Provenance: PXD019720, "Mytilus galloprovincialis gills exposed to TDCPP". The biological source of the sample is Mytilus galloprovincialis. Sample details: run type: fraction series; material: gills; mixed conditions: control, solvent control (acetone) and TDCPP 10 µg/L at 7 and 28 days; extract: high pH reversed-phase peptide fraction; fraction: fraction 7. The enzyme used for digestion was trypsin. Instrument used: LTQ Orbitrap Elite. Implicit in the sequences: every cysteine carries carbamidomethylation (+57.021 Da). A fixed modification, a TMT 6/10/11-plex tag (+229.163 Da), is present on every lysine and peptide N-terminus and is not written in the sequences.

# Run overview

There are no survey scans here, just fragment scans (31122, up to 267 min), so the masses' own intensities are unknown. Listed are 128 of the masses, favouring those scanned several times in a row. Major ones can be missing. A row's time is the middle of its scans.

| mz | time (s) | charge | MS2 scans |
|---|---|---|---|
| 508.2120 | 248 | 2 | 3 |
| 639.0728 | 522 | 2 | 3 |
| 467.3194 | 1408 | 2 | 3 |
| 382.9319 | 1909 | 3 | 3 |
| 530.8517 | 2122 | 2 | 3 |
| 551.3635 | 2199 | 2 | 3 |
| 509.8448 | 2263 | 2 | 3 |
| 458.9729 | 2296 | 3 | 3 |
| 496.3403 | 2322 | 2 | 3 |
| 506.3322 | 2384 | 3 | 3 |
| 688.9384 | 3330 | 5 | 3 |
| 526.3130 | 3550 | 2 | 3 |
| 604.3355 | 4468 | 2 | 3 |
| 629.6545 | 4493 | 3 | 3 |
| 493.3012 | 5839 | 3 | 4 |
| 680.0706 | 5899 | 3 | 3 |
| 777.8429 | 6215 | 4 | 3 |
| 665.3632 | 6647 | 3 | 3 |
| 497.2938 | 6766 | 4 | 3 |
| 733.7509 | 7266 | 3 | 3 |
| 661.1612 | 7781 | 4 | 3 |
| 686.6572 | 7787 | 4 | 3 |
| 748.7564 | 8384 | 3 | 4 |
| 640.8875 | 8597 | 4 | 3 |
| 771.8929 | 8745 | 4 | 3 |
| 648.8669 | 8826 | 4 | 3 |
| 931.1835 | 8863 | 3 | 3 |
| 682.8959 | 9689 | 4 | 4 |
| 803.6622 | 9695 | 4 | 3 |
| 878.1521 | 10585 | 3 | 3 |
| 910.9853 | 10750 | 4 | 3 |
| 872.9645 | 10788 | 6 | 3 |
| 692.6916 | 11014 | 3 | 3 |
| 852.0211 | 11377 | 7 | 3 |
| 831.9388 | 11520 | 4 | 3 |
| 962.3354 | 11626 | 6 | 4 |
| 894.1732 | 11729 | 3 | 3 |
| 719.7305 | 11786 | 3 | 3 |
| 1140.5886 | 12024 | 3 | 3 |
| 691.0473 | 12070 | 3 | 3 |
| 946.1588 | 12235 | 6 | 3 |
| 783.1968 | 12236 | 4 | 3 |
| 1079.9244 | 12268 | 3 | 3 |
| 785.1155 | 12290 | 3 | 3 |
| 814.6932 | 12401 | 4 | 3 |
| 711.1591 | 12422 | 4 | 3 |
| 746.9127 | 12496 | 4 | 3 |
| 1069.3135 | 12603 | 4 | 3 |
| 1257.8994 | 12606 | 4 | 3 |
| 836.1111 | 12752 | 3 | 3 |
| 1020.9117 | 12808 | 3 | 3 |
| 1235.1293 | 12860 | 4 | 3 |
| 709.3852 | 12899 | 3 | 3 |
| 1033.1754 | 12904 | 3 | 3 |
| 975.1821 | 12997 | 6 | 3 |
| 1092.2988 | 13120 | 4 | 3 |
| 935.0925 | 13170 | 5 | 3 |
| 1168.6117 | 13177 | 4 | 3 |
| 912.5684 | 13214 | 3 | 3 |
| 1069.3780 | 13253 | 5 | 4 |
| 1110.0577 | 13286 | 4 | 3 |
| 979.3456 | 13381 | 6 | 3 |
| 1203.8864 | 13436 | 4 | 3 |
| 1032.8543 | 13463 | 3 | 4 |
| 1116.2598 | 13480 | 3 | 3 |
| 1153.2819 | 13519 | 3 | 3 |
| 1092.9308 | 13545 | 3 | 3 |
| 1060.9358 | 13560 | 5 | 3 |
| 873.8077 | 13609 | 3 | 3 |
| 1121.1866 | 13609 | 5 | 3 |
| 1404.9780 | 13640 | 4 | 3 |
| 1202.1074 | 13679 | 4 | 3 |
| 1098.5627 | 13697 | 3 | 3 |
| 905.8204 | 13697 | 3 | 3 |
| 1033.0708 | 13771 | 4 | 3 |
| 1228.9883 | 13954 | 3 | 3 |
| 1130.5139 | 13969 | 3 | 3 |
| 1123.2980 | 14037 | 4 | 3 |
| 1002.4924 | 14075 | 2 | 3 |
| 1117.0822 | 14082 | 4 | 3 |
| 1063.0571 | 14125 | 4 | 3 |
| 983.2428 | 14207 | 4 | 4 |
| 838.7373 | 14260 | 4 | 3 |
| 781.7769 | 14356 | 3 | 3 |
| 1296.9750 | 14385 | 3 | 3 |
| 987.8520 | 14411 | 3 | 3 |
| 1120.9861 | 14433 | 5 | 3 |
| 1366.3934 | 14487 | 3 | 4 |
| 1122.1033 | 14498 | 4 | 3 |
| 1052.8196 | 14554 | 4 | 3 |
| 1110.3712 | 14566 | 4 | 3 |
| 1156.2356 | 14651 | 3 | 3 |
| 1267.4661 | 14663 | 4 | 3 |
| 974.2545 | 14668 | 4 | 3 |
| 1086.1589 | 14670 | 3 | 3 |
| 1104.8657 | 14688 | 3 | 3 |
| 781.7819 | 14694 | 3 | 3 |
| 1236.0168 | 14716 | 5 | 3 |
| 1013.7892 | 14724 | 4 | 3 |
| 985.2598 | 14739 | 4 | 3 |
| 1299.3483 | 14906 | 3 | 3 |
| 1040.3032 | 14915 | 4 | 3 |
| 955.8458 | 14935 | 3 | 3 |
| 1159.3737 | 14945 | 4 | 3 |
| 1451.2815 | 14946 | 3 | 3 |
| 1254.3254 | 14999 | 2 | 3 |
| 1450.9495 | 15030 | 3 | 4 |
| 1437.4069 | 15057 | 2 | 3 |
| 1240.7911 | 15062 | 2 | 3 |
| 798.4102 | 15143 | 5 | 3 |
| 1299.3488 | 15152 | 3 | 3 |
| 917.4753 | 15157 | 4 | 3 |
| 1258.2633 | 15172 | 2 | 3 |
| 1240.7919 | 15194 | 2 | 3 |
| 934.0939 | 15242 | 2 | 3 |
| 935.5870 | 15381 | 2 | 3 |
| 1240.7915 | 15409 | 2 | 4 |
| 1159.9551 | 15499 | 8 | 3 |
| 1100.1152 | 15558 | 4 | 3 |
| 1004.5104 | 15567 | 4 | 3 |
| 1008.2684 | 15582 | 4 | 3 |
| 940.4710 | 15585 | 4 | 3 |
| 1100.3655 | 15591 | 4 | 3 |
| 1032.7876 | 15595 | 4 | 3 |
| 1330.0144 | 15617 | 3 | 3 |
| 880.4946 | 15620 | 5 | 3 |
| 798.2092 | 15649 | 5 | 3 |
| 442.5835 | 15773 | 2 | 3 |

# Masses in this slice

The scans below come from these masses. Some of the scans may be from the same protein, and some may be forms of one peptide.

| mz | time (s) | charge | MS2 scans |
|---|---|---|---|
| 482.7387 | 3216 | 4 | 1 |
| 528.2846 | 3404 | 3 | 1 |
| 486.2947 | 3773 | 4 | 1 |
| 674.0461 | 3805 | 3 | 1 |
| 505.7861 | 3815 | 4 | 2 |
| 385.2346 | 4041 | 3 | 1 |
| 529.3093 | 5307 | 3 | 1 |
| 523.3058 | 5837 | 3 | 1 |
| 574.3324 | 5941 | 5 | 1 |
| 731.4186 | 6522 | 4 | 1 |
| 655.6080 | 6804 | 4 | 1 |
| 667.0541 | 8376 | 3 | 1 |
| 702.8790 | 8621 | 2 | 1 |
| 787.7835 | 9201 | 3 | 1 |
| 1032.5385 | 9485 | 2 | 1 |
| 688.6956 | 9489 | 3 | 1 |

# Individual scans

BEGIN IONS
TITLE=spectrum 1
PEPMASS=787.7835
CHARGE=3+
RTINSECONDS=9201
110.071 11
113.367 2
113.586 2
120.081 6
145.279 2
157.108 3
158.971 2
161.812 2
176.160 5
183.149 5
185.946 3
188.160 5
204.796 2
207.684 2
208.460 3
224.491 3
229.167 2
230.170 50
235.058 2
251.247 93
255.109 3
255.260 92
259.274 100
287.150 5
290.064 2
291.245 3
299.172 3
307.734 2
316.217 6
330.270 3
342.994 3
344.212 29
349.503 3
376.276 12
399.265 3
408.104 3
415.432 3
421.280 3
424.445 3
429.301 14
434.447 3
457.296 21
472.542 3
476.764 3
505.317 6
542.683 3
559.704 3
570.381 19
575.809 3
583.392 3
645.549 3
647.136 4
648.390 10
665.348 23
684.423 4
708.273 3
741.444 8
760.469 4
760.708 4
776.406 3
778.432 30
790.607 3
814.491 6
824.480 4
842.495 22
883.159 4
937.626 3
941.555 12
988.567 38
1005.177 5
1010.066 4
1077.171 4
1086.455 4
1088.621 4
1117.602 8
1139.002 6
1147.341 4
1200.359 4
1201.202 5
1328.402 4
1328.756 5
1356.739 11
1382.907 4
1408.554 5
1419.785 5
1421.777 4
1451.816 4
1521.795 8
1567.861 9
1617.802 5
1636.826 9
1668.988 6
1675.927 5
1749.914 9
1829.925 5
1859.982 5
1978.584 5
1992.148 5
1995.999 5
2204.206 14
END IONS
Matched peaks:
y1 +K	376.276
y2 +E	505.317
y3 +C	665.348
y4 +L	778.432
y6 +PI	988.567
y7 +E	1117.602
b1 +N	344.212
b2 +I	457.296
b3 +L	570.381
b4 +N	684.423
b5 +G	741.444
b6 +T	842.495
b7 +V	941.555
b8 +F	1088.621
b6-H2O	824.480
b10-NH3	1356.739
a1	316.217
a2	429.301
a6	814.491
immonium F	120.081
tag ion	230.170
Candidate peptides:
  NILNGTVFREPILCEK, probability 99%

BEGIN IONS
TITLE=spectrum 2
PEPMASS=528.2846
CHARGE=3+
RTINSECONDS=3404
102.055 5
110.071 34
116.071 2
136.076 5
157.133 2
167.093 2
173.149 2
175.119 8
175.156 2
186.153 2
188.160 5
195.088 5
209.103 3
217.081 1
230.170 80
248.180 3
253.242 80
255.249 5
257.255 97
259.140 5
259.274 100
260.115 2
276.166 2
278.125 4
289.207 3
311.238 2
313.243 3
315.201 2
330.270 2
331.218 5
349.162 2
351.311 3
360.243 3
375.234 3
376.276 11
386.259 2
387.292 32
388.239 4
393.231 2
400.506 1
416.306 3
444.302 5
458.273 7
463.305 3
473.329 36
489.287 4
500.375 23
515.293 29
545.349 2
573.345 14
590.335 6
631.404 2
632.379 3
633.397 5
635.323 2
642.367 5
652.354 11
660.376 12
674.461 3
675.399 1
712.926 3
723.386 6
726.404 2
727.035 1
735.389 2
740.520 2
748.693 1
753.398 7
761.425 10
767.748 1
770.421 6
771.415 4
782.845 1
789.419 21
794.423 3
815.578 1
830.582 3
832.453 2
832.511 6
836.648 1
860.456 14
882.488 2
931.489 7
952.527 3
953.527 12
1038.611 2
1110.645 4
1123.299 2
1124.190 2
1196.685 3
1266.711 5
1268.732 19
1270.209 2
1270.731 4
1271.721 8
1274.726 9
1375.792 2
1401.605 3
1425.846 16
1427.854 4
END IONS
Matched peaks:
y1 +R	175.119
y2 +T	276.166
y3 +V	375.234
y4 +T[Dehydrated]	458.273
y5 +G	515.293
y6 +H	652.354
y7 +A	723.386
y8 +A	794.423
b1 +T	331.218
b2 +I	444.302
b3 +E	573.345
b4 +S	660.376
b5 +E	789.419
b6 +A	860.456
b7 +A	931.489
y2-NH3	259.140
y6-NH3	635.323
b4-H2O	642.367
b5-H2O	771.415
a2	416.306
a3	545.349
a4	632.379
a5	761.425
int. HGT[Dehydrated]-H2O	260.115
int. HGT[Dehydrated]	278.125
int. AHGT[Dehydrated]	349.162
immonium E	102.055
immonium H	110.071
tag ion	230.170
Candidate peptides:
  TIESEAAHGT[Dehydrated]VTR, probability 90%

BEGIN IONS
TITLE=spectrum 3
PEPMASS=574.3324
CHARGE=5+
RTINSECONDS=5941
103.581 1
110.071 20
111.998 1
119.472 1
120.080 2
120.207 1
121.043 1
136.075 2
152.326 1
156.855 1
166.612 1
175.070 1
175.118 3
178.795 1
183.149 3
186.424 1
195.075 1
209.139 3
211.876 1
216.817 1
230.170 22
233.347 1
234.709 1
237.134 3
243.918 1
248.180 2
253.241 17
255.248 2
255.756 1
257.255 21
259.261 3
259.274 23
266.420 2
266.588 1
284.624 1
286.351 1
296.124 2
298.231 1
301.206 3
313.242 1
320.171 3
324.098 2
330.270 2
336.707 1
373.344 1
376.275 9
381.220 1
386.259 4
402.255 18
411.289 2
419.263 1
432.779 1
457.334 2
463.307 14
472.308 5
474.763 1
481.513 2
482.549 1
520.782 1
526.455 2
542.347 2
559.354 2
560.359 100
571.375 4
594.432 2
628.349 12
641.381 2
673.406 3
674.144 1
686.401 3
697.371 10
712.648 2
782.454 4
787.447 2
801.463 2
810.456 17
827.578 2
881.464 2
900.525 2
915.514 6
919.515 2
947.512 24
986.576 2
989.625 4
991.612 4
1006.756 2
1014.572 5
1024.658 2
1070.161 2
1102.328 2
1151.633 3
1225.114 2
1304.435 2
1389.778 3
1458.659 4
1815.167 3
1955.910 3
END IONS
Matched peaks:
y1 +K	376.275
y2 +S	463.307
y3 +P	560.359
b1 +A	301.206
b2 +T	402.255
b4 +PE	628.349
b5 +S[Dehydrated]	697.371
b6 +L	810.456
b7 +H	947.512
y3-H2O	542.347
a6	782.454
a7	919.515
int. HV-CO	209.139
int. HV	237.134
int. PES[Dehydrated]	296.124
int. S[Dehydrated]LH	320.171
int. VK	457.334
int. KN	472.308
int. VKN	571.375
int. TDVK	673.406
int. DVKN	686.401
immonium H	110.071
tag ion	230.170
Candidate peptides:
  ATPES[Dehydrated]LHHVQTDVKNPLPSK, probability 40%
  none of these, probability 60%

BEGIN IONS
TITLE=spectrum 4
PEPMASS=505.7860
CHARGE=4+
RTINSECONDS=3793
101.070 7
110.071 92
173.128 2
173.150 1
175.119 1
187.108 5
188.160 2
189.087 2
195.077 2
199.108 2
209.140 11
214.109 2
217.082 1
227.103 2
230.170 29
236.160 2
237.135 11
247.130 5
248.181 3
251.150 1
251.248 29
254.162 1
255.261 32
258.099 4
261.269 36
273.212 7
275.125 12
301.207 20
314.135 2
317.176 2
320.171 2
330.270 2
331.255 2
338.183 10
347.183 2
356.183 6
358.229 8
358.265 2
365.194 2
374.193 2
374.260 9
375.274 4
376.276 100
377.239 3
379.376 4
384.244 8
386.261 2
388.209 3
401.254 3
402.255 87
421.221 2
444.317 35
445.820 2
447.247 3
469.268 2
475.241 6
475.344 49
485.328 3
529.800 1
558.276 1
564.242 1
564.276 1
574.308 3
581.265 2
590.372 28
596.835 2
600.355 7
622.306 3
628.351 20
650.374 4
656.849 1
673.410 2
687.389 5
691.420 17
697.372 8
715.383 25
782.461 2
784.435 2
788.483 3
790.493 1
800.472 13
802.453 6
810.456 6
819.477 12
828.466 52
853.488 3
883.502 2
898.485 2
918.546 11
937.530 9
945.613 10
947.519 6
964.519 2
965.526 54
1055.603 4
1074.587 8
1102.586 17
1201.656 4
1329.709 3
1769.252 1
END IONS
Matched peaks:
y1 +K	376.276
y2 +V	475.344
y3 +D	590.372
y4 +T	691.420
y5 +Q	819.477
y6 +V	918.546
y7 +H	1055.603
y8++ +H	596.835
b1 +A	301.207
b2 +T	402.255
b4 +PE	628.351
b5 +S	715.383
b6 +L	828.466
b7 +H	965.526
b8 +H	1102.586
b9 +V	1201.656
b10 +Q	1329.709
y1-H2O	358.265
y4-H2O	673.410
y5-NH3	802.453
b2-H2O	384.244
b5-H2O	697.372
b6-H2O	810.456
b7-H2O	947.519
b10-NH3++	656.849
a1	273.212
a2	374.260
a4	600.355
a5	687.389
a6	800.472
a7	937.530
a8	1074.587
int. ES-CO	189.087
int. TP	199.108
int. HV-CO	209.140
int. ES	217.082
int. PE	227.103
int. HV	237.135
int. HH-CO	247.130
int. LH	251.150
int. HH	275.125
int. PES	314.135
int. SLH-H2O	320.171
int. SLH	338.183
int. HVQ	365.194
int. HHV	374.193
int. LHH	388.209
int. SLHH	475.241
int. PESLH	564.276
immonium Q	101.070
immonium H	110.071
tag ion	230.170
Candidate peptides:
  ATPESLHHVQTDVK, probability 99%

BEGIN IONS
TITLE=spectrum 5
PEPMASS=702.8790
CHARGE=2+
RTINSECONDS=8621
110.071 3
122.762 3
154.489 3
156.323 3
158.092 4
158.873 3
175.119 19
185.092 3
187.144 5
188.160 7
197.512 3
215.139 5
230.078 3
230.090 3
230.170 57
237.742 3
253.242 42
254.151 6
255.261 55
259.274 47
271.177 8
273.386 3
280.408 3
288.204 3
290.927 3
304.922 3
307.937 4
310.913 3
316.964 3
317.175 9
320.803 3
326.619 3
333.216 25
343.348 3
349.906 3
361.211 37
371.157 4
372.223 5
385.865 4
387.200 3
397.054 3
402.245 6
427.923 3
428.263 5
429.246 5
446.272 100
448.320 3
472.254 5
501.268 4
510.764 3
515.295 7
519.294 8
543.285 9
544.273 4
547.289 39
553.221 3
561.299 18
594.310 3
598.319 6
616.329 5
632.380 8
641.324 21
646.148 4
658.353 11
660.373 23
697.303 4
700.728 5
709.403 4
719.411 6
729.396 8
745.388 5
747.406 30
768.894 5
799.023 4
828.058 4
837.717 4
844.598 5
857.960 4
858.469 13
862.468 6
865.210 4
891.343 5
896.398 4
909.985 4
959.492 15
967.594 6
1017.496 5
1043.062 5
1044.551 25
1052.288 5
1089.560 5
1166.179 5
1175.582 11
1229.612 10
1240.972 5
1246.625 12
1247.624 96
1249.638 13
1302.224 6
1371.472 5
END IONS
Matched peaks:
y1 +R	175.119
y2 +I	288.204
y4 +GT	446.272
y5 +N[Deamidated]	561.299
y6 +P	658.353
y7 +S	745.388
y8 +L	858.469
y9 +W	1044.551
b1 +M	361.211
b2 +W	547.289
b3 +L	660.373
b4 +S	747.406
b6 +PN[Deamidated]	959.492
y1-NH3	158.092
y2-NH3	271.177
y3-NH3	372.223
y4-H2O	428.263
y4-NH3	429.246
y5-H2O	543.285
y5-NH3	544.273
y6-NH3	641.324
b4-H2O	729.396
a1	333.216
a2	519.294
a3	632.380
a4	719.411
int. SP	185.092
int. TI-CO	187.144
int. TI	215.139
int. PN[Deamidated]GT	371.157
int. WLS	387.200
tag ion	230.170
Candidate peptides:
  MWLSPN[Deamidated]GTIR, probability 99%

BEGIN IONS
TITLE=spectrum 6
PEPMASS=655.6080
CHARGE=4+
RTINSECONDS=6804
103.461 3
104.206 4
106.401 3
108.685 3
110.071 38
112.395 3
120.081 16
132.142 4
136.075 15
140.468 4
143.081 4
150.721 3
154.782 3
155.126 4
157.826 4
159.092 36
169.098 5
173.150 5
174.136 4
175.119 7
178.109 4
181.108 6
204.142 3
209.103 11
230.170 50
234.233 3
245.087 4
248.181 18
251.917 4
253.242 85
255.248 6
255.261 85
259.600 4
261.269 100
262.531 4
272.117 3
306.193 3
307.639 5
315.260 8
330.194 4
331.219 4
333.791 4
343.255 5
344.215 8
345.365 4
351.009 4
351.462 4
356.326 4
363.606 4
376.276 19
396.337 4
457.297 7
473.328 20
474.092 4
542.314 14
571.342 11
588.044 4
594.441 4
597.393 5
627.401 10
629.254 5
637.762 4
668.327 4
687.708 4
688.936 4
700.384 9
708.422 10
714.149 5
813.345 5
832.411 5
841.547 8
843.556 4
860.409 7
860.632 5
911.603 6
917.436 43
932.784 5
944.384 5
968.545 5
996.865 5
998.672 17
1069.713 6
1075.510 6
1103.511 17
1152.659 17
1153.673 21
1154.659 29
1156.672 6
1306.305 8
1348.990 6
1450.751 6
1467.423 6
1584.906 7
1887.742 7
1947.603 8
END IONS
Matched peaks:
y1 +K	376.276
y2 +P	473.328
y5 +PAK	998.672
y6 +A	1069.713
b1 +N	344.215
b2 +I	457.297
b3 +N	571.342
b4 +E	700.384
b5 +C	860.409
b6 +G	917.436
b7 +W	1103.511
int. APAK	597.393
immonium H	110.071
immonium F	120.081
immonium Y	136.075
immonium W	159.092
tag ion	230.170
Candidate peptides:
  NINECGWFYHAPAKPK, probability 99%

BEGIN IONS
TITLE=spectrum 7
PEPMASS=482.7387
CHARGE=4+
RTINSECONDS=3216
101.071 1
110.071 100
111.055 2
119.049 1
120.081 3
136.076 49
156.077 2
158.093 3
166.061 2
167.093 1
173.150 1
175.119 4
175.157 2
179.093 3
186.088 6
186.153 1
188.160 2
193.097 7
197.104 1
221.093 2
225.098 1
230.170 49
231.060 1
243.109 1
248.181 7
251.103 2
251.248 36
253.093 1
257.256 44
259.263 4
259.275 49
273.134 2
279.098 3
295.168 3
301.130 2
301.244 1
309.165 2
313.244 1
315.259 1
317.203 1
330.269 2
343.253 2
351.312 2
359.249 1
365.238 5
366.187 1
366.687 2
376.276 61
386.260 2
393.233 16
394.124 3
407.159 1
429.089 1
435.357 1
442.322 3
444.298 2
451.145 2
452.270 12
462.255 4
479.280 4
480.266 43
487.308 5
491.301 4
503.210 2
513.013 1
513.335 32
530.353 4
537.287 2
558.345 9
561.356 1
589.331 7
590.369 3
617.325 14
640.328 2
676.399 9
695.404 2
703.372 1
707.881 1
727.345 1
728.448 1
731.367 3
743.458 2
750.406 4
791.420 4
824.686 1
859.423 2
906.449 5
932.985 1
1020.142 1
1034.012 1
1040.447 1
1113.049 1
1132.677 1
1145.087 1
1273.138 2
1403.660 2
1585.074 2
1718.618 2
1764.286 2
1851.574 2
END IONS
Matched peaks:
y1 +K	376.276
y2 +H	513.335
y3 +Y	676.399
y4 +D	791.420
y5 +D	906.449
b1 +Y	393.233
b2 +S	480.266
b3 +H	617.325
b3++	309.165
b4 +N	731.367
b4++	366.187
b6 +AG	859.423
y1-NH3	359.249
b2-H2O	462.255
a1	365.238
a2	452.270
a3	589.331
a4	703.372
int. NA-CO	158.093
int. NA	186.088
int. GY-CO	193.097
int. SH-CO	197.104
int. GY	221.093
int. SH	225.098
int. DD	231.060
int. NAG	243.109
int. YD-CO	251.103
int. YH-CO	273.134
int. YD	279.098
int. YH	301.130
int. YDD	394.124
int. AGYD	407.159
int. GYDD	451.145
immonium H	110.071
immonium Y	136.076
tag ion	230.170
Candidate peptides:
  YSHNAGYDDYHK, probability 99%

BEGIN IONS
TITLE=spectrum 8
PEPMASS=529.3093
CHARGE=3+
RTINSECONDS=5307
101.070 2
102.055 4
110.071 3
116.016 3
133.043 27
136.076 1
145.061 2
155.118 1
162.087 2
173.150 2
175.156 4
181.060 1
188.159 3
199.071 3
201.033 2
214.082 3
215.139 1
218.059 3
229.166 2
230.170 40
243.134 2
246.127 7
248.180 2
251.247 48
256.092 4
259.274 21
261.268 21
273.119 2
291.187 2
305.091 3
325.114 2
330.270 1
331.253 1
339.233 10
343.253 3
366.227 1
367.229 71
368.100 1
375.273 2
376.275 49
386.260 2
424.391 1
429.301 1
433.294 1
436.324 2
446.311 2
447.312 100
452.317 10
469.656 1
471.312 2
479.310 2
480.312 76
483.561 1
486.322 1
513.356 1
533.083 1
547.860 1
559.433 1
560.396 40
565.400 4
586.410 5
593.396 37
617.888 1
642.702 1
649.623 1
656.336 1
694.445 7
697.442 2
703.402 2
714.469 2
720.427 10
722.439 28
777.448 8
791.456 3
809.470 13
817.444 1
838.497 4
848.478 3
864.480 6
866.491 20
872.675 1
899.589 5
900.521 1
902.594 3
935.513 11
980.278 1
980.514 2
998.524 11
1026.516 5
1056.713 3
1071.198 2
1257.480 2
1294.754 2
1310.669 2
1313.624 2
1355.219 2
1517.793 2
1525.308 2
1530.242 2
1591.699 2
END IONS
Matched peaks:
y1 +K	376.275
y2 +A	447.312
y3 +L	560.396
y4 +C	720.427
y5 +G	777.448
y6 +S	864.480
b1 +H	367.229
b2 +L	480.312
b3 +L	593.396
b4 +E	722.439
b5 +S	809.470
b6 +G	866.491
b7 +C	1026.516
y2-H2O	429.301
y4-NH3	703.402
b5-H2O	791.456
b6-H2O	848.478
a1	339.233
a2	452.317
a3	565.400
a4	694.445
a6	838.497
a7	998.524
int. SG	145.061
int. LE-CO	215.139
int. GC	218.059
int. LE	243.134
int. SGC	305.091
immonium E	102.055
immonium H	110.071
immonium C(cam)	133.043
tag ion	230.170
Candidate peptides:
  HLLESGCLAK, probability 99%

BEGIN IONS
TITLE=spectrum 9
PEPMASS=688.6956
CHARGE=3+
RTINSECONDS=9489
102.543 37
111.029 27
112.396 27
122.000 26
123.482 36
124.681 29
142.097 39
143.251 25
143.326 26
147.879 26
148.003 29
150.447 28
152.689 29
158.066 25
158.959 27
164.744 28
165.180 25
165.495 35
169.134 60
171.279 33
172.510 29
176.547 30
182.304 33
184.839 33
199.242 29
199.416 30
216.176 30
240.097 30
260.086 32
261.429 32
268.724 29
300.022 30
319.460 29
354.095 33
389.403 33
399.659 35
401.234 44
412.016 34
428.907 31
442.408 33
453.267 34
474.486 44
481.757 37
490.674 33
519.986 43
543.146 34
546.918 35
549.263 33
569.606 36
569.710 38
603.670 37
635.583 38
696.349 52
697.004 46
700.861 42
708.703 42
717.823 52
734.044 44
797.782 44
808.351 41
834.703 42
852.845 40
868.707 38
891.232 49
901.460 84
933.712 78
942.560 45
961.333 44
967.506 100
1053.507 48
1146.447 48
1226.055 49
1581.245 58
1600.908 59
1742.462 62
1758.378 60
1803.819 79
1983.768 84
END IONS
Matched peaks:
y5	696.349
y8 +ASI	967.506
b2 +GN	401.234
b7	901.460
Candidate peptides:
  GNPTSTNPVASIYAWTR, probability 90%

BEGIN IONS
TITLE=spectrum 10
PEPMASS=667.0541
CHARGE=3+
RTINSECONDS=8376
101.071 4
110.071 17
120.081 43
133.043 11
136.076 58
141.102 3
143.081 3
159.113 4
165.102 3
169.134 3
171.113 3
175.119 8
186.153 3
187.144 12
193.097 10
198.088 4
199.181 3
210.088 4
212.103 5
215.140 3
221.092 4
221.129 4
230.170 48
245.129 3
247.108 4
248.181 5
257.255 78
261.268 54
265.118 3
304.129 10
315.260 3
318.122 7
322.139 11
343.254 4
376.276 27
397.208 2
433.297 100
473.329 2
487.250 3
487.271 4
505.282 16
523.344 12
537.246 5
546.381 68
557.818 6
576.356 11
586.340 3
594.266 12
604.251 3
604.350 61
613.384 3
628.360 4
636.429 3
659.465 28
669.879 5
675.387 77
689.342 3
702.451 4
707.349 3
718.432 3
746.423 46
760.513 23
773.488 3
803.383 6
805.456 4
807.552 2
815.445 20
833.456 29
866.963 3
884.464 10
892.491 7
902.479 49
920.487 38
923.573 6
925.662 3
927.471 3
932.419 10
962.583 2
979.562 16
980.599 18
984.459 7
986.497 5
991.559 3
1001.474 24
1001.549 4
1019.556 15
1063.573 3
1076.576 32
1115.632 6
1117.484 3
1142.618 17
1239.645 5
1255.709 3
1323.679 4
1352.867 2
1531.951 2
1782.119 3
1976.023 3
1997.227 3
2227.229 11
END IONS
Matched peaks:
y1 +K	376.276
y2 +G	433.297
y3 +I	546.381
y4 +L	659.465
y5 +T	760.513
y6 +Y	923.573
y7 +G	980.599
b3 +TSS	505.282
b4 +V	604.350
b5 +A	675.387
b6 +A	746.423
b7 +S	833.456
b8 +S	920.487
b9 +V	1019.556
b10 +G	1076.576
b11 +Y	1239.645
y7-H2O	962.583
b3-H2O	487.271
b4-H2O	586.340
b7-H2O	815.445
b8-H2O	902.479
b9-H2O	1001.549
a4	576.356
a6	718.432
a7	805.456
a8	892.491
a9	991.559
int. AA	143.081
int. VA	171.113
int. TL-CO	187.144
int. GY-CO	193.097
int. TL	215.140
int. GY	221.092
int. YT-H2O	247.108
int. YT	265.118
int. GYT-H2O	304.129
int. GYT	322.139
immonium Y	136.076
tag ion	230.170
Candidate peptides:
  TSSVAASSVGYTLIGK, probability 99%

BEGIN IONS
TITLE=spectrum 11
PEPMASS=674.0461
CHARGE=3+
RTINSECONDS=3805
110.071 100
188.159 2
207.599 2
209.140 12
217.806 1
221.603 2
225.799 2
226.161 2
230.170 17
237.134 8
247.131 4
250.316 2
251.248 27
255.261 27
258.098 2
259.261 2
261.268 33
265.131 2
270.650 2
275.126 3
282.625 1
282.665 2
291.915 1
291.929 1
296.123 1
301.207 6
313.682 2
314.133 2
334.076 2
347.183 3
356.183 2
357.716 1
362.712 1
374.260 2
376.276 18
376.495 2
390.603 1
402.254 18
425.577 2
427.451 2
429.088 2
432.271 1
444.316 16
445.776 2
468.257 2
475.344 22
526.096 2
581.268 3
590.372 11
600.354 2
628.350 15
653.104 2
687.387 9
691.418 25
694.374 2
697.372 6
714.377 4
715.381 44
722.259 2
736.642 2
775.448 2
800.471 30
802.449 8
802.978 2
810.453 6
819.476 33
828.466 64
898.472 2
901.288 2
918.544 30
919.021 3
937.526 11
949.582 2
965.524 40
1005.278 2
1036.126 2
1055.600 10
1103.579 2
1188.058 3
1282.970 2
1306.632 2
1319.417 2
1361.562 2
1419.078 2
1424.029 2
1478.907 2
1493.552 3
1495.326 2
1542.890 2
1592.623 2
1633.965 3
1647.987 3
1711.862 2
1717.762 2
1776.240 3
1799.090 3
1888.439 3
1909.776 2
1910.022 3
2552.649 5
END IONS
Same neutral mass as scan 4, in a different charge state and at about the same time. Shared peaks include scan 4's b7, y1, y2, y3, y4, y5, y6 and y7.
Matched peaks:
y1 +K	376.276
y2 +V	475.344
y3 +D	590.372
y4 +T	691.418
y5 +Q	819.476
y6 +V	918.544
y7 +H	1055.600
b1 +A	301.207
b2 +T	402.254
b4 +PE	628.350
b5 +S	715.381
b6 +L	828.466
b7 +H	965.524
y5-NH3	802.449
b5-H2O	697.372
b6-H2O	810.453
a2	374.260
a4	600.354
a5	687.387
a6	800.471
a7	937.526
int. HV-CO	209.140
int. HV	237.134
int. HH-CO	247.131
int. HH	275.126
int. PES-H2O	296.123
int. PES	314.133
immonium H	110.071
tag ion	230.170
Candidate peptides:
  ATPESLHHVQTDVK, probability 99%

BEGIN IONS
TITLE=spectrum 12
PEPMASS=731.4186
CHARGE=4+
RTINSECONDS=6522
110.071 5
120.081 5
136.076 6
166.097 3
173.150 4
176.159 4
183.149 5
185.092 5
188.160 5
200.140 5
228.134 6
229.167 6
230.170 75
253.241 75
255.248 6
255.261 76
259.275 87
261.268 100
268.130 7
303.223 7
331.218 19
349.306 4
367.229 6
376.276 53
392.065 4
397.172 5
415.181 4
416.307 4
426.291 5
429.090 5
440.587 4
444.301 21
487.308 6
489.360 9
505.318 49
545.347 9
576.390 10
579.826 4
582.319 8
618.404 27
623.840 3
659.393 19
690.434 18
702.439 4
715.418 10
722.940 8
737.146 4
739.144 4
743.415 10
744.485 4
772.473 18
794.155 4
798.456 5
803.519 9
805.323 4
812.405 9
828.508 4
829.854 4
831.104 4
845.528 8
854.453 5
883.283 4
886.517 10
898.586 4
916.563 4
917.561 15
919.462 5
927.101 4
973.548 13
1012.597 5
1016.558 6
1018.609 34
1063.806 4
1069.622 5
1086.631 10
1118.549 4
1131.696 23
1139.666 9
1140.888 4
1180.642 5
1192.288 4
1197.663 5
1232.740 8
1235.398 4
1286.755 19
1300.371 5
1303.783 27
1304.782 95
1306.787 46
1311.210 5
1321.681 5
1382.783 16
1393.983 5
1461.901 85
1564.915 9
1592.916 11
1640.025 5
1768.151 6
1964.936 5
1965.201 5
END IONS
Matched peaks:
y1 +K	376.276
y2 +E	505.318
y3 +L	618.404
y5 +IN	845.528
y6 +A	916.563
b1 +H	367.229
b3 +SQ	582.319
b5 +TE	812.405
b8 +VKN	1382.783
b10 +PL	1592.916
y2-H2O	487.308
y4-NH3	715.418
y5-NH3	828.508
a10	1564.915
immonium H	110.071
tag ion	230.170
Candidate peptides:
  HSQTEVKNPLPSTEAINLEK, probability 99%

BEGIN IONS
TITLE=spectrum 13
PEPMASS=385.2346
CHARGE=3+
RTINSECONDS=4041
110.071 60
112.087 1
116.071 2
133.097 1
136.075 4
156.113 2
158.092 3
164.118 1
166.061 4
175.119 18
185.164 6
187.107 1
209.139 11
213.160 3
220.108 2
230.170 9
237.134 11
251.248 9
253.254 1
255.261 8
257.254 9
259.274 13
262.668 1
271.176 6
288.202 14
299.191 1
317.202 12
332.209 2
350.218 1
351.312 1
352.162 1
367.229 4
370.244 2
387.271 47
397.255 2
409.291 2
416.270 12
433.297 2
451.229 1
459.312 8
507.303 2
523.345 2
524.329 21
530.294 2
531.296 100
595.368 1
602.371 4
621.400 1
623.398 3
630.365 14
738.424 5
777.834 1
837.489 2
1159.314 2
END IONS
Matched peaks:
y1 +R	175.119
y3 +IV	387.271
y4 +H	524.329
y4++	262.668
y5 +A	595.368
y7 +IE	837.489
b1 +S	317.202
b4 +IEA	630.365
y1-NH3	158.092
y3-NH3	370.244
y4-NH3	507.303
a4	602.371
int. HIV	350.218
int. IEAH	451.229
immonium H	110.071
immonium R-NH3	112.087
tag ion	230.170
Candidate peptides:
  SIEAHIVR, probability 80%
  SIEAHVIR, probability 20%
The peaks leave doubt about the order of one residue pair.

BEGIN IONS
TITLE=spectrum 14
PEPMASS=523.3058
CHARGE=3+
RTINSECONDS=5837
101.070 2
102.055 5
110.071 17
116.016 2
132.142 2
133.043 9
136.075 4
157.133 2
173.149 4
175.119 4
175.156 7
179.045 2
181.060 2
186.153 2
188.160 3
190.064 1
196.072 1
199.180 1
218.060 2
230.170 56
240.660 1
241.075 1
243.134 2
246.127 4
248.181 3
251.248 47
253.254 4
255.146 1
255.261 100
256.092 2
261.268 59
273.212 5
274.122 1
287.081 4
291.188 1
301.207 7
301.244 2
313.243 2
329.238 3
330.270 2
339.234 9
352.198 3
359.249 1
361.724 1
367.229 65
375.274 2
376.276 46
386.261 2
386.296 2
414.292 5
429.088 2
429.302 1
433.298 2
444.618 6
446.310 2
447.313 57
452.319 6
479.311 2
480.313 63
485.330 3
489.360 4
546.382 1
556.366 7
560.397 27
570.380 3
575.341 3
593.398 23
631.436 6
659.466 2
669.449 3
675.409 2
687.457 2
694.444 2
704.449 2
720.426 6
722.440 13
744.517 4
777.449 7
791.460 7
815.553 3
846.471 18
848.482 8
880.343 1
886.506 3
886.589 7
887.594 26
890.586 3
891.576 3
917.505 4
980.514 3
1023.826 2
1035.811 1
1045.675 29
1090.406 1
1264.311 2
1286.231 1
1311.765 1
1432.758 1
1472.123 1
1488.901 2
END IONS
Compared with scan 8, the neutral mass is about 18.01 Da lighter. Shared peaks include that scan's b2, b3, b4, y1, y2, y3, y4 and y5. Moved by the same mass: scan 8's b5 to 791.460, b6 to 848.482, y6 to 846.471.
Matched peaks:
y1 +K	376.276
y2 +A	447.313
y3 +L	560.397
y4 +C	720.426
y5 +G	777.449
y6 +S[Dehydrated]	846.471
b1 +H	367.229
b2 +L	480.313
b2++	240.660
b3 +L	593.398
b4 +E	722.440
b4++	361.724
b5 +S[Dehydrated]	791.460
b6 +G	848.482
y1-NH3	359.249
y2-H2O	429.302
a1	339.234
a2	452.319
a4	694.444
int. GC-CO	190.064
int. GC	218.060
int. LE	243.134
int. CL-CO	246.127
int. ES[Dehydrated]G	256.092
int. CL	274.122
int. S[Dehydrated]GC	287.081
immonium E	102.055
immonium H	110.071
immonium C(cam)	133.043
tag ion	230.170
Candidate peptides:
  HLLES[Dehydrated]GCLAK, probability 90%

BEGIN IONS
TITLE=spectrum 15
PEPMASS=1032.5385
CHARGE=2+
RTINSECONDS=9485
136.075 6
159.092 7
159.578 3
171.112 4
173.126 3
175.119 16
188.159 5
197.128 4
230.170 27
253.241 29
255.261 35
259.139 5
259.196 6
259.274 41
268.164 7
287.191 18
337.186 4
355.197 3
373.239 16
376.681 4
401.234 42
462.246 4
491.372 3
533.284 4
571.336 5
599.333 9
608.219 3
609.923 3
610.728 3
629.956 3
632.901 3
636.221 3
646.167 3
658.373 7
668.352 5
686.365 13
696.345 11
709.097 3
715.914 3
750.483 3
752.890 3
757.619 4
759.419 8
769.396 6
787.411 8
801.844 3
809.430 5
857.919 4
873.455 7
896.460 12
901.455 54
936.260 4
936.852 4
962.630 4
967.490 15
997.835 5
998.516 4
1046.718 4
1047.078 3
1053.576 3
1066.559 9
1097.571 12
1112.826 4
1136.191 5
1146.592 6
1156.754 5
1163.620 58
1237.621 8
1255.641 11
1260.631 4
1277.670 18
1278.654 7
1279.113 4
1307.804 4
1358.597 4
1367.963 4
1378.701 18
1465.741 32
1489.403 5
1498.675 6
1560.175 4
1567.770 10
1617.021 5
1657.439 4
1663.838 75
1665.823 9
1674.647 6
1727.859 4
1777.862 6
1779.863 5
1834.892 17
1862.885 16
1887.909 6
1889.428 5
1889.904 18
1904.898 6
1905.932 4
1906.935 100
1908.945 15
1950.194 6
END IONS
Same neutral mass as scan 9, in a different charge state and at about the same time. The peaks in common include scan 9's b2, b7, y5 and y8.
Matched peaks:
y1 +R	175.119
y3 +WT	462.246
y4 +A	533.284
y5 +Y	696.345
y6 +I	809.430
y7 +S	896.460
y8 +A	967.490
y9 +V	1066.559
y10 +P	1163.620
y11 +N	1277.670
y12 +T	1378.701
y13 +S	1465.741
y15 +PT	1663.838
y16 +N	1777.862
b1 +G	287.191
b2 +N	401.234
b4 +PT	599.333
b5 +S	686.365
b6 +T	787.411
b7 +N	901.455
b8 +P	998.516
b9 +V	1097.571
b11 +AS	1255.641
y2-NH3	259.139
y10-NH3	1146.592
y11-NH3	1260.631
b5-H2O	668.352
b6-H2O	769.396
b11-H2O	1237.621
a1	259.196
a2	373.239
a4	571.336
a5	658.373
a6	759.419
a7	873.455
int. VA	171.112
int. PV	197.128
int. PVA	268.164
int. PVAS	355.197
immonium Y	136.075
immonium W	159.092
tag ion	230.170
Candidate peptides:
  GNPTSTNPVASIYAWTR, probability 99%

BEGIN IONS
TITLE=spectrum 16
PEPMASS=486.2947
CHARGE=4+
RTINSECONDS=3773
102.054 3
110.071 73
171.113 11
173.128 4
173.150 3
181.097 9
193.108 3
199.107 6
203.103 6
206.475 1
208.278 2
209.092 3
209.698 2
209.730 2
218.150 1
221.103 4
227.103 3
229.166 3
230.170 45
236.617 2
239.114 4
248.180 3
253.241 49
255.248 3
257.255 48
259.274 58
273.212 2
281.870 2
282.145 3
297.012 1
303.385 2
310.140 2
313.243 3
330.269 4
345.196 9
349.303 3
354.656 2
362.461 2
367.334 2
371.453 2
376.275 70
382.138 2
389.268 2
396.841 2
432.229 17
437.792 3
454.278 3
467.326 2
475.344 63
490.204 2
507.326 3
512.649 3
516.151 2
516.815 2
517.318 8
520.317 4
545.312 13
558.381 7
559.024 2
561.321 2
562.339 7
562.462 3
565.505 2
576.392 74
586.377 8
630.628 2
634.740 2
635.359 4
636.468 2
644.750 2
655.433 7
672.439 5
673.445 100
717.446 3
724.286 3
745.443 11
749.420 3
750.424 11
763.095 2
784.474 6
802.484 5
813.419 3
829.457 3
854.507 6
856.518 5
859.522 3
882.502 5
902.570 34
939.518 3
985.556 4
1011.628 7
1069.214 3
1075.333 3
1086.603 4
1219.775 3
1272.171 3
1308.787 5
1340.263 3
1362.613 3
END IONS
Matched peaks:
y1 +K	376.275
y2 +V	475.344
y3 +T	576.392
y4 +P	673.445
y5 +E	802.484
b1 +D	345.196
b2 +S	432.229
b3 +L	545.312
b4 +K	902.570
b5++ +H	520.317
b7++ +TE	635.359
y3-H2O	558.381
y4-H2O	655.433
y5-H2O	784.474
a3	517.318
int. PT-CO	171.113
int. PT-H2O	181.097
int. PT	199.107
int. EP-H2O	209.092
int. HT-H2O	221.103
int. EP	227.103
int. HT	239.114
immonium E	102.054
immonium H	110.071
tag ion	230.170
Candidate peptides:
  DSLKHTEPTVK, probability 99%

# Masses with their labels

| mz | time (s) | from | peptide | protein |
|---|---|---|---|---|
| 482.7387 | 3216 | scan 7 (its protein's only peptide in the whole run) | YSHNAGYDDYHK | Uncharacterized protein (A0A8B6C0E1) (rests on one peptide) |
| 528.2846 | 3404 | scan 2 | TIESEAAHGT[Dehydrated]VTR | Isocitrate dehydrogenase [NADP] (I1VYX4) |
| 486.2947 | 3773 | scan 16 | DSLKHTEPTVK | Thymosin beta (A0A8B6DFA7) |
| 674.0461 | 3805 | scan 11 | ATPESLHHVQTDVK | Thymosin beta (A0A8B6DFA7) |
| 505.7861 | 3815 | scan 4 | ATPESLHHVQTDVK | Thymosin beta (A0A8B6DFA7) |
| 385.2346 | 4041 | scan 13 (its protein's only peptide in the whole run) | SIEAHIVR (uncertain) | MgC1q60, if the peptide is right (rests on one peptide) |
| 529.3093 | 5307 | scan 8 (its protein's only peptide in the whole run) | HLLESGCLAK | Uncharacterized protein (A0A8B6BYY3) (rests on one peptide) |
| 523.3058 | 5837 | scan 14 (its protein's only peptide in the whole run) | HLLES[Dehydrated]GCLAK | Uncharacterized protein (A0A8B6BYY3) (rests on one peptide) |
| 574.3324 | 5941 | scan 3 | ATPES[Dehydrated]LHHVQTDVKNPLPSK (only a guess) | Thymosin beta (A0A8B6DFA7), if the peptide is right |
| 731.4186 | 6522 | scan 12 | HSQTEVKNPLPSTEAINLEK | Thymosin beta (A0A8B6DFA7) |
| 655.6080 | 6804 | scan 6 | NINECGWFYHAPAKPK | Uncharacterized protein (A0A8B6EX58) |
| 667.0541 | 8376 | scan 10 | TSSVAASSVGYTLIGK | MgC1q15 |
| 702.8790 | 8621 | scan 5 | MWLSPN[Deamidated]GTIR | Isocitrate dehydrogenase [NADP] (I1VYX4) |
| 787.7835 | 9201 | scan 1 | NILNGTVFREPILCEK | Isocitrate dehydrogenase [NADP] (I1VYX4) |
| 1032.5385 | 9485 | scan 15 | GNPTSTNPVASIYAWTR | Isocitrate dehydrogenase [NADP] (I1VYX4) |
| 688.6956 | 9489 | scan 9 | GNPTSTNPVASIYAWTR | Isocitrate dehydrogenase [NADP] (I1VYX4) |

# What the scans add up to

- Scans 1, 2, 5, 9 and 15: 4 peptides of Isocitrate dehydrogenase [NADP] (I1VYX4). These scans cover residues 129-154, 339-351 and 359-375 of its 448 residues.
- Scans 4, 11, 12 and 16: 3 peptides of Thymosin beta (MGAL_10B004180, A0A8B6DFA7). These scans cover residues 21-34, 142-161 and 176-186 of its 240 residues. Scan 3 may belong here too.